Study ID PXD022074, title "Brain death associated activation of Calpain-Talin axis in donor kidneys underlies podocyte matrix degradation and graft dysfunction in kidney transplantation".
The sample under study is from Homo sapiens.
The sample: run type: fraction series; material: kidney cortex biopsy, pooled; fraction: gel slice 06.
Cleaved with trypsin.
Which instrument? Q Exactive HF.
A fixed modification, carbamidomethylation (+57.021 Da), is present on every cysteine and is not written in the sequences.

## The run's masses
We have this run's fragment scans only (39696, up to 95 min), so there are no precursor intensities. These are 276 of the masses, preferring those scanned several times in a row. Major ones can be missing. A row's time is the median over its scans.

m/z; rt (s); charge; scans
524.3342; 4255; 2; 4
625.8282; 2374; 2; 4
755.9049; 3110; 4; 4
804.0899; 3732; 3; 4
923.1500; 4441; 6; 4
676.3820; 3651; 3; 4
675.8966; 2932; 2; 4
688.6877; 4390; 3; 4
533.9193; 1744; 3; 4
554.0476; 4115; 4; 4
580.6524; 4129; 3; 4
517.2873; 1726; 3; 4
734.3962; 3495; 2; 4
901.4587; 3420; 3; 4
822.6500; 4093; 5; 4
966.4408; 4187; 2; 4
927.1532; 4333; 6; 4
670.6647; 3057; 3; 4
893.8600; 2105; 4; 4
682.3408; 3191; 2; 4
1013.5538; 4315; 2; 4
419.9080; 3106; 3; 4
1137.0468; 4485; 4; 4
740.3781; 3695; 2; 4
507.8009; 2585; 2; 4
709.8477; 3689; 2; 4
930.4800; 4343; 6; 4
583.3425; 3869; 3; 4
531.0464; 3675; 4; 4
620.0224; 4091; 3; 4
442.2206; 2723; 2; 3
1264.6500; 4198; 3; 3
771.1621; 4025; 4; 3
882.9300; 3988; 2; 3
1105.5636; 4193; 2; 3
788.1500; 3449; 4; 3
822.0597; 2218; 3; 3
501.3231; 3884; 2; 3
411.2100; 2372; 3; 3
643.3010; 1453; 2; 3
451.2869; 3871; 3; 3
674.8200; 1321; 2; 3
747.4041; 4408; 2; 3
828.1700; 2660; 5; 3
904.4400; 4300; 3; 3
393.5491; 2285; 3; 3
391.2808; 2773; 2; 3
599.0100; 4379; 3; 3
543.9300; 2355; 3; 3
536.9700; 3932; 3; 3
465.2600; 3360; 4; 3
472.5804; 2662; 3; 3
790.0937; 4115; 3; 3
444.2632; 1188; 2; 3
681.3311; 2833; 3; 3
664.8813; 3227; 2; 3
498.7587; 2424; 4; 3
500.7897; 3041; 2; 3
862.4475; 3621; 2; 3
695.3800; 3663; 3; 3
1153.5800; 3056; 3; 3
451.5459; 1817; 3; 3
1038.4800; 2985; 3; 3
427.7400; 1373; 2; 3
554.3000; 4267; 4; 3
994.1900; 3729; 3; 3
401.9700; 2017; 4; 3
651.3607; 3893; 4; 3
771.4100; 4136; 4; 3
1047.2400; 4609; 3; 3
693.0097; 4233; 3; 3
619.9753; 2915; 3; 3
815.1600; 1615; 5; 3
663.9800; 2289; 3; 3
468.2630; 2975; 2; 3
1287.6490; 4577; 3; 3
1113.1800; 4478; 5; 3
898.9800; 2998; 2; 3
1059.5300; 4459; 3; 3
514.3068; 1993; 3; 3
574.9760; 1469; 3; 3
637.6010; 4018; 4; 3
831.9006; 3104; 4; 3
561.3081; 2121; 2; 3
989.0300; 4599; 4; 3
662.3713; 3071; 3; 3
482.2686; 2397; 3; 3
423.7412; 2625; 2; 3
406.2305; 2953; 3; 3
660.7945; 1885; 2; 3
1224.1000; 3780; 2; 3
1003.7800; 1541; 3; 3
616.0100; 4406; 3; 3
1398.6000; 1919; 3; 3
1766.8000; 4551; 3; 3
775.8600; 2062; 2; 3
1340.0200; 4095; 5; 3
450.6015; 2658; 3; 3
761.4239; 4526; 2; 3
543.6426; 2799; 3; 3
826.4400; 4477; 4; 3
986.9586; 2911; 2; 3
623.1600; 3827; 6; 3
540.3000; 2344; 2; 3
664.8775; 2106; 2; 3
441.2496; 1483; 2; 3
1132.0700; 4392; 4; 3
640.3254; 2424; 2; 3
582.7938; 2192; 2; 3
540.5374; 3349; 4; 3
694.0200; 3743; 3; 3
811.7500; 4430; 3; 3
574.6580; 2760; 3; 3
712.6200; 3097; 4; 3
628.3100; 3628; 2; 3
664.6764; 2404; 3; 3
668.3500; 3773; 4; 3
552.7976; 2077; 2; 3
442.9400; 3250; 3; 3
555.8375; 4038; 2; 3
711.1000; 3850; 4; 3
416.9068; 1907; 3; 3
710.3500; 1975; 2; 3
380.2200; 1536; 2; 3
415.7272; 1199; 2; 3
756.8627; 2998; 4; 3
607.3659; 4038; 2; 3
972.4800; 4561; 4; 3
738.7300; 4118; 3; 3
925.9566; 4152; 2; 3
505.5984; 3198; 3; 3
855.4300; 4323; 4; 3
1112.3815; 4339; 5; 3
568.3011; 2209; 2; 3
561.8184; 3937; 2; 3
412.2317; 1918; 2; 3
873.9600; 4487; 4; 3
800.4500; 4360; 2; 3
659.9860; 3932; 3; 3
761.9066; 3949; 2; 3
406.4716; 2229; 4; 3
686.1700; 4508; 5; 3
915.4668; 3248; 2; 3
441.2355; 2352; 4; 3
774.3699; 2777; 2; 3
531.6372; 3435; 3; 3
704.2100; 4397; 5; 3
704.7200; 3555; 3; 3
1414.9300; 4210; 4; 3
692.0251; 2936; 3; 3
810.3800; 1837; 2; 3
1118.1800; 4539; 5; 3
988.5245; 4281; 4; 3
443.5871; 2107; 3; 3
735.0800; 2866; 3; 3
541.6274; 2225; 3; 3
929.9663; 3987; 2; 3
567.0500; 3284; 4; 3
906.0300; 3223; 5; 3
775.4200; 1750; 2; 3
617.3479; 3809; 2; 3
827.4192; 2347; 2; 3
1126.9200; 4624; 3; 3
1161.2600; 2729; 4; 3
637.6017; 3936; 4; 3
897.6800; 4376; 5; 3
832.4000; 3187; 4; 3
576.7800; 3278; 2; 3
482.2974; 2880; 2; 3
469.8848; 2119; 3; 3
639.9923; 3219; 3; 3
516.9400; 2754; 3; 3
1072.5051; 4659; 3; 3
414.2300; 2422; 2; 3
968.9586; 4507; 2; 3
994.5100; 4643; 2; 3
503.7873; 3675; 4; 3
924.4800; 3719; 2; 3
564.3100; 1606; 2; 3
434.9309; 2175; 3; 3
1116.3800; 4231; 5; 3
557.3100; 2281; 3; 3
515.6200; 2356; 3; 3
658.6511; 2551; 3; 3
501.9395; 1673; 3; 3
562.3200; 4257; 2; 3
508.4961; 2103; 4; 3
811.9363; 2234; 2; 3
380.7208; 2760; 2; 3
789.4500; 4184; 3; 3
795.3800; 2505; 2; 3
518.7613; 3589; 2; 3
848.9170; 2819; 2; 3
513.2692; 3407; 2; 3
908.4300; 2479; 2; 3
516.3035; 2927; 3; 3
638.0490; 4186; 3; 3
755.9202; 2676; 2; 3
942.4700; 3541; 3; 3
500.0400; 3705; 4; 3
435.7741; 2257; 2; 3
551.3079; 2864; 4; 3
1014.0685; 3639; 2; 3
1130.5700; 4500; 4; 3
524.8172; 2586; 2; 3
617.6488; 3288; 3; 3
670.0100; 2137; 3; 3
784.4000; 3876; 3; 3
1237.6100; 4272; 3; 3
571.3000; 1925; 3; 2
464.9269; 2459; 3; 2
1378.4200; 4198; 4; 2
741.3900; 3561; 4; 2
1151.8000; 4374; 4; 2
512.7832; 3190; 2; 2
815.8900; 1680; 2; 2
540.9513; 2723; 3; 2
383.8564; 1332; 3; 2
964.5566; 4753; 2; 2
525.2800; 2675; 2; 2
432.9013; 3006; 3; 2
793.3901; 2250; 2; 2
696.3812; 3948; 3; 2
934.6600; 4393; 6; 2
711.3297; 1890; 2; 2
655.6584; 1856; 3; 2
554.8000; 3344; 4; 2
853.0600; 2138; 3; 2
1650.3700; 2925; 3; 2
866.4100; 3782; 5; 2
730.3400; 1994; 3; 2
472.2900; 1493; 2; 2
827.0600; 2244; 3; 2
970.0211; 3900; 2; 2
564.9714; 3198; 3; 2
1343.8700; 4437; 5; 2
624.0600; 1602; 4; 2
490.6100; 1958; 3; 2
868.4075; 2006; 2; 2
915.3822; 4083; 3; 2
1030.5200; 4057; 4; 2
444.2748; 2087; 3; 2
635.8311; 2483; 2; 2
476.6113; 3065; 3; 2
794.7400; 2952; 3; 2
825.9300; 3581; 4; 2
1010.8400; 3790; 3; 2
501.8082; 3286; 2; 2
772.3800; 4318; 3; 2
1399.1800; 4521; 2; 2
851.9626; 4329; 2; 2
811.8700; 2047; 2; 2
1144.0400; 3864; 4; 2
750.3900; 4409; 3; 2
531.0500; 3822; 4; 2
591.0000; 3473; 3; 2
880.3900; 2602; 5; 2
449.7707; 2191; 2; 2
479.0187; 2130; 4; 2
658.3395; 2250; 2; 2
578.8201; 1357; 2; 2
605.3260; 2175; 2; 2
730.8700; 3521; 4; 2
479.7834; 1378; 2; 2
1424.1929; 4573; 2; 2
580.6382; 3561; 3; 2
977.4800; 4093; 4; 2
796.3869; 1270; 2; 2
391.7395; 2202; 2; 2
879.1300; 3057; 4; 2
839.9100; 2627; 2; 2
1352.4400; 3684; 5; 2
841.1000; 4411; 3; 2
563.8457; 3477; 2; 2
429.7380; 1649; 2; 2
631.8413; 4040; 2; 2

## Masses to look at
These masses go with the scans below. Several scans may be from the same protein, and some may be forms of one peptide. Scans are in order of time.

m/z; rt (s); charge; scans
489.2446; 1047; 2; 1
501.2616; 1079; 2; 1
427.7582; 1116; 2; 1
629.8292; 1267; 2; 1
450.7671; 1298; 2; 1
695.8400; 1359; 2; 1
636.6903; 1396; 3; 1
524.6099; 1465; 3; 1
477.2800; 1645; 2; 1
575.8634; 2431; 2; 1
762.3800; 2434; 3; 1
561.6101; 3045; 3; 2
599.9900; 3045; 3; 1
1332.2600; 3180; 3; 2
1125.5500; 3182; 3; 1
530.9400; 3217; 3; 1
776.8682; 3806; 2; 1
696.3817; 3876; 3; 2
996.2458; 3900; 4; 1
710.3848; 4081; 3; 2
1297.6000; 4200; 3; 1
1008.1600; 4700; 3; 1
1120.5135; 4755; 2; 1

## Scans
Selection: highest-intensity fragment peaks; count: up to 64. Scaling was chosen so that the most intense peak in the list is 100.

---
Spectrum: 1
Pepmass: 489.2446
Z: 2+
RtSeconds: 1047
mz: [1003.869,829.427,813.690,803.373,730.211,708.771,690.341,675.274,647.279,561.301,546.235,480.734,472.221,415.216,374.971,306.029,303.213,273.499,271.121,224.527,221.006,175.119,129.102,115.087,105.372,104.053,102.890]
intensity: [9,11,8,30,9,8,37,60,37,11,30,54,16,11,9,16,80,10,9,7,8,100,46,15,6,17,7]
Peptide: MREEEKR
Match confidence: firm, 99%
Other candidates: nothing close
Fragment assignments: 175.119 is y1, 303.213 is y2, 675.274 is b5, 480.734 is p-17(2+), 690.341 is y5, 647.279 is a5, 803.373 is b6, 546.235 is b4, 104.053 is Imm-M, 415.216 is y6-17(2+), 561.301 is y4, 271.121 is b2-17

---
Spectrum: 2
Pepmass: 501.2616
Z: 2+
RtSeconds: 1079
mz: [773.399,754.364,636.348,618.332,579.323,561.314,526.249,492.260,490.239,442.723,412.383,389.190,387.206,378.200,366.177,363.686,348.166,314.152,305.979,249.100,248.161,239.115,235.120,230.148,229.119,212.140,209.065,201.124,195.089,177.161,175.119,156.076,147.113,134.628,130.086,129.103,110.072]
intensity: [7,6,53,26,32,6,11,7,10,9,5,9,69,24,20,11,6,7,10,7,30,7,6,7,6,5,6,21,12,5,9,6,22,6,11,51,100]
Peptide: VEHGPPHTK
Match confidence: firm, 99%
Other candidates: nothing close
Fragment assignments: 110.072 is Imm-H, 387.206 is y7(2+), 636.348 is y6, 129.103 is y1-18, 579.323 is y5, 248.161 is y2, 618.332 is y6-18, 378.200 is y7-18(2+), 147.113 is y1, 201.124 is a2, 366.177 is b3, 195.089 is int(HG), 130.086 is y1-17, 442.723 is y8-18(2+), 389.190 is int(HGPP), 773.399 is y7, 492.260 is p-18(2+), 239.115 is int(HT), 230.148 is y2-18, 235.120 is int(PH), 229.119 is b2, 348.166 is b3-18, 754.364 is b7, 561.314 is y5-18

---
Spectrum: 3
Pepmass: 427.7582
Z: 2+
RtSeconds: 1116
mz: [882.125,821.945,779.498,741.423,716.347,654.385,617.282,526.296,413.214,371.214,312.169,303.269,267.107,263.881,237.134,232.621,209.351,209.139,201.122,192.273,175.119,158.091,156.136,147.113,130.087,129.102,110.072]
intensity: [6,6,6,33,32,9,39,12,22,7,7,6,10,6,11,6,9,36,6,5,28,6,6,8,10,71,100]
Peptide: ISKIHEK
Match confidence: firm, 99%
Other candidates: nothing close
Fragment assignments: 110.072 is Imm-H, 129.102 is y1-18, 741.423 is y6, 413.214 is y3, 526.296 is y4, 267.107 is int(HE), 130.087 is y1-17, 654.385 is y5, 147.113 is y1, 371.214 is y6(2+), 201.122 is b2

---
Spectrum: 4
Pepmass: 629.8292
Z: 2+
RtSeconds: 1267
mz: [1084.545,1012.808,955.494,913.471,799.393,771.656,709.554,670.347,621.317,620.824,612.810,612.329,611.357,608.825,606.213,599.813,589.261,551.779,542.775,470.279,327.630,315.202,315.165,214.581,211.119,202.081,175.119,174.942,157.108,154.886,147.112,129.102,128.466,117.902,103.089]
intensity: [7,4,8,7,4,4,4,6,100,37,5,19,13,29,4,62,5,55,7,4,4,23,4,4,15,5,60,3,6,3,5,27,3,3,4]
Peptide: ARLEAEERER
Match confidence: firm, 98%
Other candidates: nothing close
Fragment assignments: 621.317 is p-17(2+), 175.119 is y1, 620.824 is p-18(2+), 211.119 is b2-17, 955.494 is b8, 1084.545 is b9, 542.775 is b9(2+), 670.347 is b6, 157.108 is y1-18, 799.393 is b7, 470.279 is b4

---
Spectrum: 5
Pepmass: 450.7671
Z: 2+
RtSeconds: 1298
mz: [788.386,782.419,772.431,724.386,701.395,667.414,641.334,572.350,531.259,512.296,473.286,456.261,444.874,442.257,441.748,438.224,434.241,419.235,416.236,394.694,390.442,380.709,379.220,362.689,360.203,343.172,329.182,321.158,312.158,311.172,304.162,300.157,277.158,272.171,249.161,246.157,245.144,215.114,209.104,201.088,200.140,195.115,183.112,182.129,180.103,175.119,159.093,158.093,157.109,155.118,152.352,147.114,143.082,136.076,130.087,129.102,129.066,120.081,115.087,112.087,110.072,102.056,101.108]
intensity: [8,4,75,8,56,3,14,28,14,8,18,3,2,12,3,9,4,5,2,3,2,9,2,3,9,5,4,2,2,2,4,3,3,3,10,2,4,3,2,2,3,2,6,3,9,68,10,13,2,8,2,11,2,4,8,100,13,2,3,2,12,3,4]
Peptide: KAEVINAR
Match confidence: firm, 99%
Other candidates: nothing close
Fragment assignments: 772.431 is y7, 175.119 is y1, 701.395 is y6, 572.350 is y5, 473.286 is y4, 158.093 is y1-17, 442.257 is p-17(2+), 360.203 is y3, 183.112 is b2-17, 343.172 is y3-17, 101.108 is a1, 329.182 is b3, 200.140 is b2, 102.056 is Imm-E, 456.261 is y4-17, 300.157 is int(AEV), 182.129 is b2-18, 157.109 is y1-18, 246.157 is y2, 312.158 is b3-17, 311.172 is b3-18, 201.088 is int(AE), 112.087 is Imm-R-17

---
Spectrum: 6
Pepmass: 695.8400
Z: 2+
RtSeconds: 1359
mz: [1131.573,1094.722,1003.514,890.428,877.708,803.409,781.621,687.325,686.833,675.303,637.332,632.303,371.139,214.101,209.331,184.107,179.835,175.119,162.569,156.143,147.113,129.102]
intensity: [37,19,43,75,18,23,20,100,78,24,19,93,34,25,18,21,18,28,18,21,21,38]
Peptide: QMQLSKNEQER
Match confidence: firm, 99%
Other candidates: nothing close
Fragment assignments: 687.325 is p-17(2+), 686.833 is p-18(2+), 890.428 is y7, 1003.514 is y8, 1131.573 is y9, 371.139 is b3-17, 175.119 is y1, 675.303 is y5

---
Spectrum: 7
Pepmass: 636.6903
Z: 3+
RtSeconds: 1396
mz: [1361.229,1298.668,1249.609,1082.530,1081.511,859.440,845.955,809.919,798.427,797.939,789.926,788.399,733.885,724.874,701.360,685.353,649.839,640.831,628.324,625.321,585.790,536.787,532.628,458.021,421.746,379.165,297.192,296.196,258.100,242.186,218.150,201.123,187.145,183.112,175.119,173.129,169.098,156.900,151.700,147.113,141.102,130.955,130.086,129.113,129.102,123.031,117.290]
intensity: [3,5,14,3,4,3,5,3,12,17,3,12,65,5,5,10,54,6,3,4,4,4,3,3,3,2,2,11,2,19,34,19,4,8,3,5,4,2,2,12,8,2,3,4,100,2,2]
Peptide: VTIKPAPETEKRPQDAK
Match confidence: firm, 99%
Other candidates: nothing close
Fragment assignments: 129.102 is y1-18, 733.885 is y13(2+), 649.839 is y11(2+), 218.150 is y2, 242.186 is int(IK), 201.123 is b2, 797.939 is y14(2+), 147.113 is y1, 296.196 is b3-18, 685.353 is y12(2+), 141.102 is int(PA-28), 183.112 is b2-18, 640.831 is y11-18(2+), 173.129 is a2, 845.955 is b15(2+), 1298.668 is y11, 724.874 is y13-18(2+), 536.787 is y9(2+), 129.113 is Imm-R, 169.098 is int(PA), 421.746 is y7(2+), 130.086 is y1-17, 297.192 is int(KPA)

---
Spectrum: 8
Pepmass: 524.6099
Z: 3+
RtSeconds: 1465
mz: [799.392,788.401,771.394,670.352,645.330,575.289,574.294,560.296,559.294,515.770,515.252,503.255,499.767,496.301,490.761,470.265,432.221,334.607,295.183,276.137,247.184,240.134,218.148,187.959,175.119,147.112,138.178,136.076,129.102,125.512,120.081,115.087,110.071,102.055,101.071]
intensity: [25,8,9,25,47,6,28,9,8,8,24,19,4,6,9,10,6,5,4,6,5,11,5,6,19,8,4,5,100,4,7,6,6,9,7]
Peptide: ARIEAEEKAAAQER
Match confidence: firm, 99%
Other candidates: nothing close
Fragment assignments: 645.330 is y6, 574.294 is y5, 799.392 is b7, 670.352 is b6, 175.119 is y1, 503.255 is y4, 490.761 is b9-18(2+), 771.394 is a7, 102.055 is Imm-E, 101.071 is Imm-Q, 432.221 is y3, 499.767 is b9(2+)

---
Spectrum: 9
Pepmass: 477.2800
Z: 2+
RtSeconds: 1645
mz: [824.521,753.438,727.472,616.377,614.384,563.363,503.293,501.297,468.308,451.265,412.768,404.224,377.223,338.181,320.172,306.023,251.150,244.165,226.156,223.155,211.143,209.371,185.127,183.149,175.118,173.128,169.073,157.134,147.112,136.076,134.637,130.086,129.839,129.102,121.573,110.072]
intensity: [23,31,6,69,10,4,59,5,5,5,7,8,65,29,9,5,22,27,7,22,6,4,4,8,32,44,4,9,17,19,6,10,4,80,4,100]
Peptide: SIHLVTQR
Match confidence: firm, 99%
Other candidates: nothing close
Fragment assignments: 110.072 is Imm-H, 616.377 is y5, 377.223 is y6(2+), 503.293 is y4, 173.128 is a2, 175.118 is y1, 753.438 is y6, 338.181 is b3, 251.150 is int(IH), 223.155 is int(IH-28), 320.172 is b3-18, 404.224 is y3, 451.265 is b4

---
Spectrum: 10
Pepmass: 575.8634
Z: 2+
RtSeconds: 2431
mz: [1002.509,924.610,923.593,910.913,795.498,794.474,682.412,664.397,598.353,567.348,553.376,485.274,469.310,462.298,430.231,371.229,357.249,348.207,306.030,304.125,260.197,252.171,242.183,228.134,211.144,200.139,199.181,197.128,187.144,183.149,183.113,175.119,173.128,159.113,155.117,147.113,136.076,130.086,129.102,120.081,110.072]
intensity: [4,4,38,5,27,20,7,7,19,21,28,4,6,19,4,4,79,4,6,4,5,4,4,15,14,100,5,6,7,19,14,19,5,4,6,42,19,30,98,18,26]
Peptide: NIKLEPVPLK
Match confidence: firm, 99%
Other candidates: nothing close
Fragment assignments: 200.139 is a2, 129.102 is y1-18, 357.249 is y3, 147.113 is y1, 923.593 is y8, 130.086 is y1-17, 553.376 is y5, 795.498 is y7, 567.348 is p-17(2+), 794.474 is b7, 598.353 is b5, 462.298 is y8(2+), 183.149 is int(PL-28), 228.134 is b2, 211.144 is int(PL), 682.412 is y6, 664.397 is y6-18, 469.310 is b4, 197.128 is int(PV), 260.197 is y2, 371.229 is int(KLE), 348.207 is b6(2+)

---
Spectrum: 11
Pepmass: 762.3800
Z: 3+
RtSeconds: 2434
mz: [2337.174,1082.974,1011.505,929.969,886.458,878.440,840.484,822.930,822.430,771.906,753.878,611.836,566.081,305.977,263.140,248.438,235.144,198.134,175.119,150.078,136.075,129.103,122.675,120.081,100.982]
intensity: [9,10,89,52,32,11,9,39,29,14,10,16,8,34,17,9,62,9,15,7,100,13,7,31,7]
Peptide: VYYSQTTQTESRPLMGPGIR picked at isotope +1
Match confidence: good, 90%
Other candidates: nothing close
Fragment assignments: 136.075 is Imm-Y, 1011.505 is y18(2+), 235.144 is a2, 929.969 is y17(2+), 822.930 is y15(2+) M+1, 886.458 is y16(2+), 822.430 is y15(2+), 263.140 is b2, 175.119 is y1, 771.906 is y14(2+), 840.484 is y8

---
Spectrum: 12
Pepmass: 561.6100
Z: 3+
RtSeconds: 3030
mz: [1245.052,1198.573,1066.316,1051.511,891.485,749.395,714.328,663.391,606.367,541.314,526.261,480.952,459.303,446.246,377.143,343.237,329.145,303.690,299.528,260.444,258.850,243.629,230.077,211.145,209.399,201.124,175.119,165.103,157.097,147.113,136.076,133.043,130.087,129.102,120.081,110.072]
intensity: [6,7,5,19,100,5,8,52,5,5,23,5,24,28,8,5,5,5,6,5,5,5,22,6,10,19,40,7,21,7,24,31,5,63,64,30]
Peptide: VGVNDFCPMGFGVKR
Match confidence: firm, 99%
Other candidates: nothing close
Fragment assignments: 891.485 is y8, 120.081 is Imm-F, 129.102 is a2, 663.391 is y6, 175.119 is y1, 133.043 is Imm-C(cam), 446.246 is y8(2+), 459.303 is y4, 526.261 is y9(2+), 230.077 is int(ND), 157.097 is b2, 1051.511 is y9, 714.328 is y12(2+), 377.143 is int(NDF), 1198.573 is y10, 606.367 is y5, 303.690 is y5(2+), 329.145 is int(VND)

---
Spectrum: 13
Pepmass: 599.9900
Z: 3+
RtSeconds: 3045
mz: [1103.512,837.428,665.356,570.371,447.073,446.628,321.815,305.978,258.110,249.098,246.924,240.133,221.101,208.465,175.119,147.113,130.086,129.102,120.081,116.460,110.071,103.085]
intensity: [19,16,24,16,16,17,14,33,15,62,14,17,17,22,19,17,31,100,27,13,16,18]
Peptide: unassigned

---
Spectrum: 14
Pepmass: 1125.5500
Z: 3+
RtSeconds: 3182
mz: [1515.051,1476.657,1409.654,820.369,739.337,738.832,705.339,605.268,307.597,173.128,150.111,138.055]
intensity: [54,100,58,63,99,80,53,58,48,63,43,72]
Peptide: no confident match

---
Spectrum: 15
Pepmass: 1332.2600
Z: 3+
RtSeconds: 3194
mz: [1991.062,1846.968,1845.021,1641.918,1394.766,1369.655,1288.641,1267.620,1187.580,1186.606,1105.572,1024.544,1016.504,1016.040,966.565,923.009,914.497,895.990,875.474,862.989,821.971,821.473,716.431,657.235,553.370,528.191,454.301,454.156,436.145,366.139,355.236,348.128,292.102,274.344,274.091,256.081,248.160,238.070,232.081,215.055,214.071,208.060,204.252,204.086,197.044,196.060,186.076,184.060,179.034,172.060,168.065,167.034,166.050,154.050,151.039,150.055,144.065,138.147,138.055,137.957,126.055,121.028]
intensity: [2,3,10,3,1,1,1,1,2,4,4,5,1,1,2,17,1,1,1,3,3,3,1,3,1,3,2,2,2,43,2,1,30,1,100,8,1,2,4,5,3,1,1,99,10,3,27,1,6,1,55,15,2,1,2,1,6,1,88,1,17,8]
Peptide: LLQVVYLHSNN[Glycan:HexNAc4Hex5Fuc1NeuAc2]ITK picked at isotope +2
Match confidence: good, 90%
Other candidates: nothing close
Fragment assignments: 274.091 is NeuAc-H2O oxonium, 204.086 is HexNAc oxonium, 138.055 is HexNAc fragment oxonium, 168.065 is HexNAc-2H2O oxonium, 366.139 is HexHexNAc oxonium, 292.102 is NeuAc oxonium, 186.076 is HexNAc-H2O oxonium, 923.009 is Y1(2+), 1845.021 is Y1, 144.065 is HexNAc fragment oxonium, 1024.544 is Y2(2+), 1105.572 is Y3(2+), 1186.606 is Y4(2+), 821.971 is Y0(2+) M+1, 1641.918 is Y0, 528.191 is Hex2HexNAc oxonium, 657.235 is HexHexNAcNeuAc oxonium, 821.473 is Y0(2+), 355.236 is b3, 1991.062 is Y1+Fuc, 454.301 is b4, 966.565 is b8, 248.160 is y2, 1267.620 is Y5(2+), 553.370 is b5, 716.431 is b6, 1394.766 is b12

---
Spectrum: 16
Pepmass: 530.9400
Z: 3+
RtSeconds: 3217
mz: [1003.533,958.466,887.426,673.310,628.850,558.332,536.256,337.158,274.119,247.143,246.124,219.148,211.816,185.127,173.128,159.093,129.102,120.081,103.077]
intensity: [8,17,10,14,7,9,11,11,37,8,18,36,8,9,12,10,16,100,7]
Peptide: VFSWLATLHGSNMK
Match confidence: good, 90%
Other candidates: nothing close
Fragment assignments: 120.081 is Imm-F, 274.119 is int(SW), 219.148 is a2, 246.124 is int(SW-28), 958.466 is y9, 129.102 is y1-18, 673.310 is y6, 337.158 is y6(2+), 536.256 is y5, 887.426 is y8, 159.093 is Imm-W, 185.127 is int(LA), 247.143 is b2

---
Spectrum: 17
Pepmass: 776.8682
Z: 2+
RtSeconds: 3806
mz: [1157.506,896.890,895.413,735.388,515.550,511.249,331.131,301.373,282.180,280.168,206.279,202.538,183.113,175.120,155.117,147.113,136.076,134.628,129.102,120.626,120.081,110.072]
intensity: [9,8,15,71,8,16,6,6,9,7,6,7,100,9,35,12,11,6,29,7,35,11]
Peptide: [Delta:H(2)C(2)]-VGVNDFCPMGFGVK
Match confidence: good, 85%
Other candidates: nothing close
Fragment assignments: 183.113 is b2, 735.388 is y7, 120.081 is Imm-F, 155.117 is a2, 129.102 is y1-18, 511.249 is b5, 895.413 is y8, 147.113 is y1, 282.180 is b3, 1157.506 is y10

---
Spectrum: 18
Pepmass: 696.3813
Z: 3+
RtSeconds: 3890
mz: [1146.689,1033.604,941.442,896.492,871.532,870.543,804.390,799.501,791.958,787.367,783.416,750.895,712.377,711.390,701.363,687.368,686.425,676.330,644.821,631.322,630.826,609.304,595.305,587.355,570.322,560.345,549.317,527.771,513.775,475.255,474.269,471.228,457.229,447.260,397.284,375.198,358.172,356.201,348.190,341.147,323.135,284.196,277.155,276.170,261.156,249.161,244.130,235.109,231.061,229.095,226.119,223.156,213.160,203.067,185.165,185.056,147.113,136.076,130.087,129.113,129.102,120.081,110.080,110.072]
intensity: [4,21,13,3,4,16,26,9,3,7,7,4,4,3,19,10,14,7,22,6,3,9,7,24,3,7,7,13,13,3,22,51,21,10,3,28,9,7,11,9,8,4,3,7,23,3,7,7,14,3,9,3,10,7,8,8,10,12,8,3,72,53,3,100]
Peptide: DDFKGLQHLYALVLVNNK
Match confidence: firm, 99%
Other candidates: nothing close
Fragment assignments: 110.072 is Imm-H, 129.102 is y1-18, 120.081 is Imm-F, 471.228 is b8(2+), 375.198 is y3, 804.390 is b7, 587.355 is y5, 261.156 is y2, 644.821 is b11(2+), 474.269 is y4, 1033.604 is y9, 701.363 is b12(2+), 870.543 is y8, 686.425 is y6, 231.061 is b2, 527.771 is b9(2+), 941.442 is b8, 136.076 is Imm-Y, 348.190 is int(LYA), 147.113 is y1, 213.160 is int(LV), 447.260 is int(YALV), 609.304 is b10(2+), 358.172 is y3-17, 799.501 is y7, 130.087 is y1-17, 185.165 is int(LV-28), 244.130 is y2-17, 787.367 is b7-17, 276.170 is int(FK), 203.067 is a2, 676.330 is b6, 235.109 is int(YA), 1146.689 is y10, 750.895 is b13(2+), 284.196 is int(ALV), 397.284 is int(ALVL), 570.322 is y5-17, 277.155 is int(LY), 229.095 is int(NN), 249.161 is int(LY-28)

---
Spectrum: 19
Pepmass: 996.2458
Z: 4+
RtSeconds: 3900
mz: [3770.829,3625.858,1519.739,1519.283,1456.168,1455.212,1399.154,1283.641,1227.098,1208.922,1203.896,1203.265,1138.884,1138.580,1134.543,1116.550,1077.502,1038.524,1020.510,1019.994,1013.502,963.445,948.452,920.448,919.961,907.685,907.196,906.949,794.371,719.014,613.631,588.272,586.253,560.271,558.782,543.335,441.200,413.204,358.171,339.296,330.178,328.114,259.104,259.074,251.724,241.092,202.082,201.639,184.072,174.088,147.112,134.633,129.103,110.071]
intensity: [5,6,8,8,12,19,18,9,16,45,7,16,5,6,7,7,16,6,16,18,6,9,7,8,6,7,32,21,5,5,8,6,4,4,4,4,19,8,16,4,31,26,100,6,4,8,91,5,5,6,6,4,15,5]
Peptide: NSGVPDDIFKLDDLSVLDLSHNQLTECPRELENAK
Match confidence: good, 90%
Other candidates: nothing close
Fragment assignments: 259.104 is b3, 202.082 is b2, 1208.922 is y31(3+), 330.178 is a4, 328.114 is int(PDD), 441.200 is int(PDDI), 1455.212 is y25(2+), 1019.994 is y17(2+), 1077.502 is y18(2+), 358.171 is b4, 1020.510 is b19-17(2+), 1227.098 is y21(2+), 129.103 is y1-18, 1283.641 is y22(2+), 963.445 is y16(2+), 1519.283 is y26(2+), 241.092 is b3-18, 613.631 is y15(3+), 1116.550 is y9, 174.088 is a2, 147.112 is y1, 919.961 is y15(2+), 110.071 is Imm-H, 184.072 is b2-18, 558.782 is y9(2+)

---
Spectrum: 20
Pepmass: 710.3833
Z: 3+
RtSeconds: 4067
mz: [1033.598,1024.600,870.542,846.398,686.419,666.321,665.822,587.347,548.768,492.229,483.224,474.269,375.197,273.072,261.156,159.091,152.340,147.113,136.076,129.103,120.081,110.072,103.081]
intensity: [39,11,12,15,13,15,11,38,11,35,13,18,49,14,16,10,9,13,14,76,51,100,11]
Compared with scan 18, the neutral mass is about 42.01 Da heavier. Shared peaks include that scan's y1, y2, y3, y4, y5, y6, y8 and y9. Moved by the same mass, divided by the ion's charge: that scan's b2 to 273.072, b7 to 846.398, b8(2+) to 492.229, b9(2+) to 548.768, b11(2+) to 665.822.
Peptide: [Acetyl]-DDFKGLQHLYALVLVNNK
Match confidence: good, 85%
Other candidates: nothing close
Fragment assignments: 110.072 is Imm-H, 129.103 is y1-18, 120.081 is Imm-F, 375.197 is y3, 1033.598 is y9, 587.347 is y5, 492.229 is b8(2+), 474.269 is y4, 261.156 is y2, 666.321 is b11(2+) M+1, 846.398 is b7, 273.072 is b2, 136.076 is Imm-Y, 147.113 is y1, 483.224 is b8-18(2+), 686.419 is y6, 870.542 is y8, 665.822 is b11(2+), 548.768 is b9(2+)

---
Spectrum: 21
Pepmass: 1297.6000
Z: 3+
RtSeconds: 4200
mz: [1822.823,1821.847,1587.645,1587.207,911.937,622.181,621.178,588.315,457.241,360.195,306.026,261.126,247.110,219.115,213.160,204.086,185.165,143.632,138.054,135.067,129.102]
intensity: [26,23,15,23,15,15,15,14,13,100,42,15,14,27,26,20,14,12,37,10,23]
Peptide: VLM[Oxidation]VEEPSMN[Deamidated]LEWLYGCPPPYHTFEEPVYMKS picked at isotope +1
Match confidence: speculative, 35%
Other candidates: VLM[Oxidation]VEEPSMNLEWLYGCPPPYHTFEEPVYMKS picked at isotope +2 (speculative, 25%)
The extra dalton could be deamidation or an isotope peak.
Fragment assignments under the best match: 360.195 is b3, 219.115 is int(M[Oxidation]V-28), 213.160 is b2, 1587.207 is y26(2+), 1821.847 is y15, 261.126 is int(LM[Oxidation]), 247.110 is int(M[Oxidation]V), 185.165 is a2

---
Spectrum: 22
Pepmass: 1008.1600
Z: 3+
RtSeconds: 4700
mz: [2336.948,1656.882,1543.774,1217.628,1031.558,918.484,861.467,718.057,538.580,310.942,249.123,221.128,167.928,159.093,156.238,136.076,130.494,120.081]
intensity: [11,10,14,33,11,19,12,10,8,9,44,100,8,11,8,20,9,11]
Peptide: TFLDDSGSLNWEIYYWIGGEATLDKK picked at isotope +1
Match confidence: tentative, 55%
Other candidates: nothing close
Fragment assignments: 221.128 is a2, 249.123 is b2, 136.076 is Imm-Y, 918.484 is y9, 1543.774 is y13, 861.467 is y8, 1031.558 is y10, 159.093 is Imm-W, 120.081 is Imm-F, 1656.882 is y14

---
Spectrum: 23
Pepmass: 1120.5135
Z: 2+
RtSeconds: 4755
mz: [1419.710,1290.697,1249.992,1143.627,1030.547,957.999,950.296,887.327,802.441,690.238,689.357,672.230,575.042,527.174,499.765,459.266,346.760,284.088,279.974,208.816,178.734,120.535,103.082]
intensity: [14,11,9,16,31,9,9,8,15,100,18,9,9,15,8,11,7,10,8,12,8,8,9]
Peptide: [Gln->pyro-Glu]-QGDENYMEFLEVLTEGLNR
Match confidence: firm, 99%
Other candidates: nothing close
Fragment assignments: 690.238 is b6, 1030.547 is y9, 689.357 is y6, 1143.627 is y10, 527.174 is b5, 802.441 is y7, 1290.697 is y11, 459.266 is y4, 284.088 is b3, 672.230 is b6-18

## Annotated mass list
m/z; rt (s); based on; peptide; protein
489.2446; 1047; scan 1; MREEEKR; CALD1
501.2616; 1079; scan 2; VEHGPPHTK; SLC12A7
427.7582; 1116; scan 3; ISKIHEK; BGN
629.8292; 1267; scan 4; ARLEAEERER; CALD1
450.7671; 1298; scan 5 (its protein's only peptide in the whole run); KAEVINAR; GGT1 (or a close relative) (rests on one peptide)
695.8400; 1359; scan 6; QMQLSKNEQER; SLC12A7
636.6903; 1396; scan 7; VTIKPAPETEKRPQDAK; C3
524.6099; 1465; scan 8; ARIEAEEKAAAQER; CALD1
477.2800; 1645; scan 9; SIHLVTQR; RALGAPB
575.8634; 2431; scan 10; NIKLEPVPLK; FLII
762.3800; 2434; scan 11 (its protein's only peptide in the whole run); VYYSQTTQTESRPLMGPGIR picked at isotope +1; KCNJ10 (rests on one peptide)
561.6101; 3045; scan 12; VGVNDFCPMGFGVKR; BGN
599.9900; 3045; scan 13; no label; -
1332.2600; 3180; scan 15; LLQVVYLHSNN[Glycan:HexNAc4Hex5Fuc1NeuAc2]ITK picked at isotope +2; BGN
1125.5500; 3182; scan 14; no label; -
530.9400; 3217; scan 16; VFSWLATLHGSNMK; MT-CO1
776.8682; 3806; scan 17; [Delta:H(2)C(2)]-VGVNDFCPMGFGVK; BGN
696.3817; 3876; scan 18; DDFKGLQHLYALVLVNNK; BGN
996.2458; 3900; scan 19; NSGVPDDIFKLDDLSVLDLSHNQLTECPRELENAK; FLII
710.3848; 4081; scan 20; [Acetyl]-DDFKGLQHLYALVLVNNK; BGN
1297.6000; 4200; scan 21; VLM[Oxidation]VEEPSMN[Deamidated]LEWLYGCPPPYHTFEEPVYMKS picked at isotope +1 (only a guess); MT-CO1, if the peptide is right
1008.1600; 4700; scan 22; TFLDDSGSLNWEIYYWIGGEATLDKK picked at isotope +1 (uncertain); FLII, if the peptide is right
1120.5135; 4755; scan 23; [Gln->pyro-Glu]-QGDENYMEFLEVLTEGLNR; SLC12A7

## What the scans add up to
- Scans 1, 4 and 8: 3 peptides of Caldesmon (CALD1, Q05682). These scans cover residues 270-279, 293-306 and 317-323 of its 793 residues.
- Scans 2, 6 and 23: 3 peptides of Solute carrier family 12 member 7 (SLC12A7, Q9Y666). These scans cover residues 680-688, 938-948 and 1049-1067 of its 1083 residues.
- Scans 3, 12, 15, 17, 18 and 20: 5 peptides of Biglycan (BGN, P21810). These scans cover residues 108-132 and 301-329 of its 368 residues.
- Scans 10 and 19: 2 peptides of Protein flightless-1 homolog (FLII, Q13045). These scans cover residues 93-127 and 629-638 of its 1269 residues. Scan 22 may belong here too.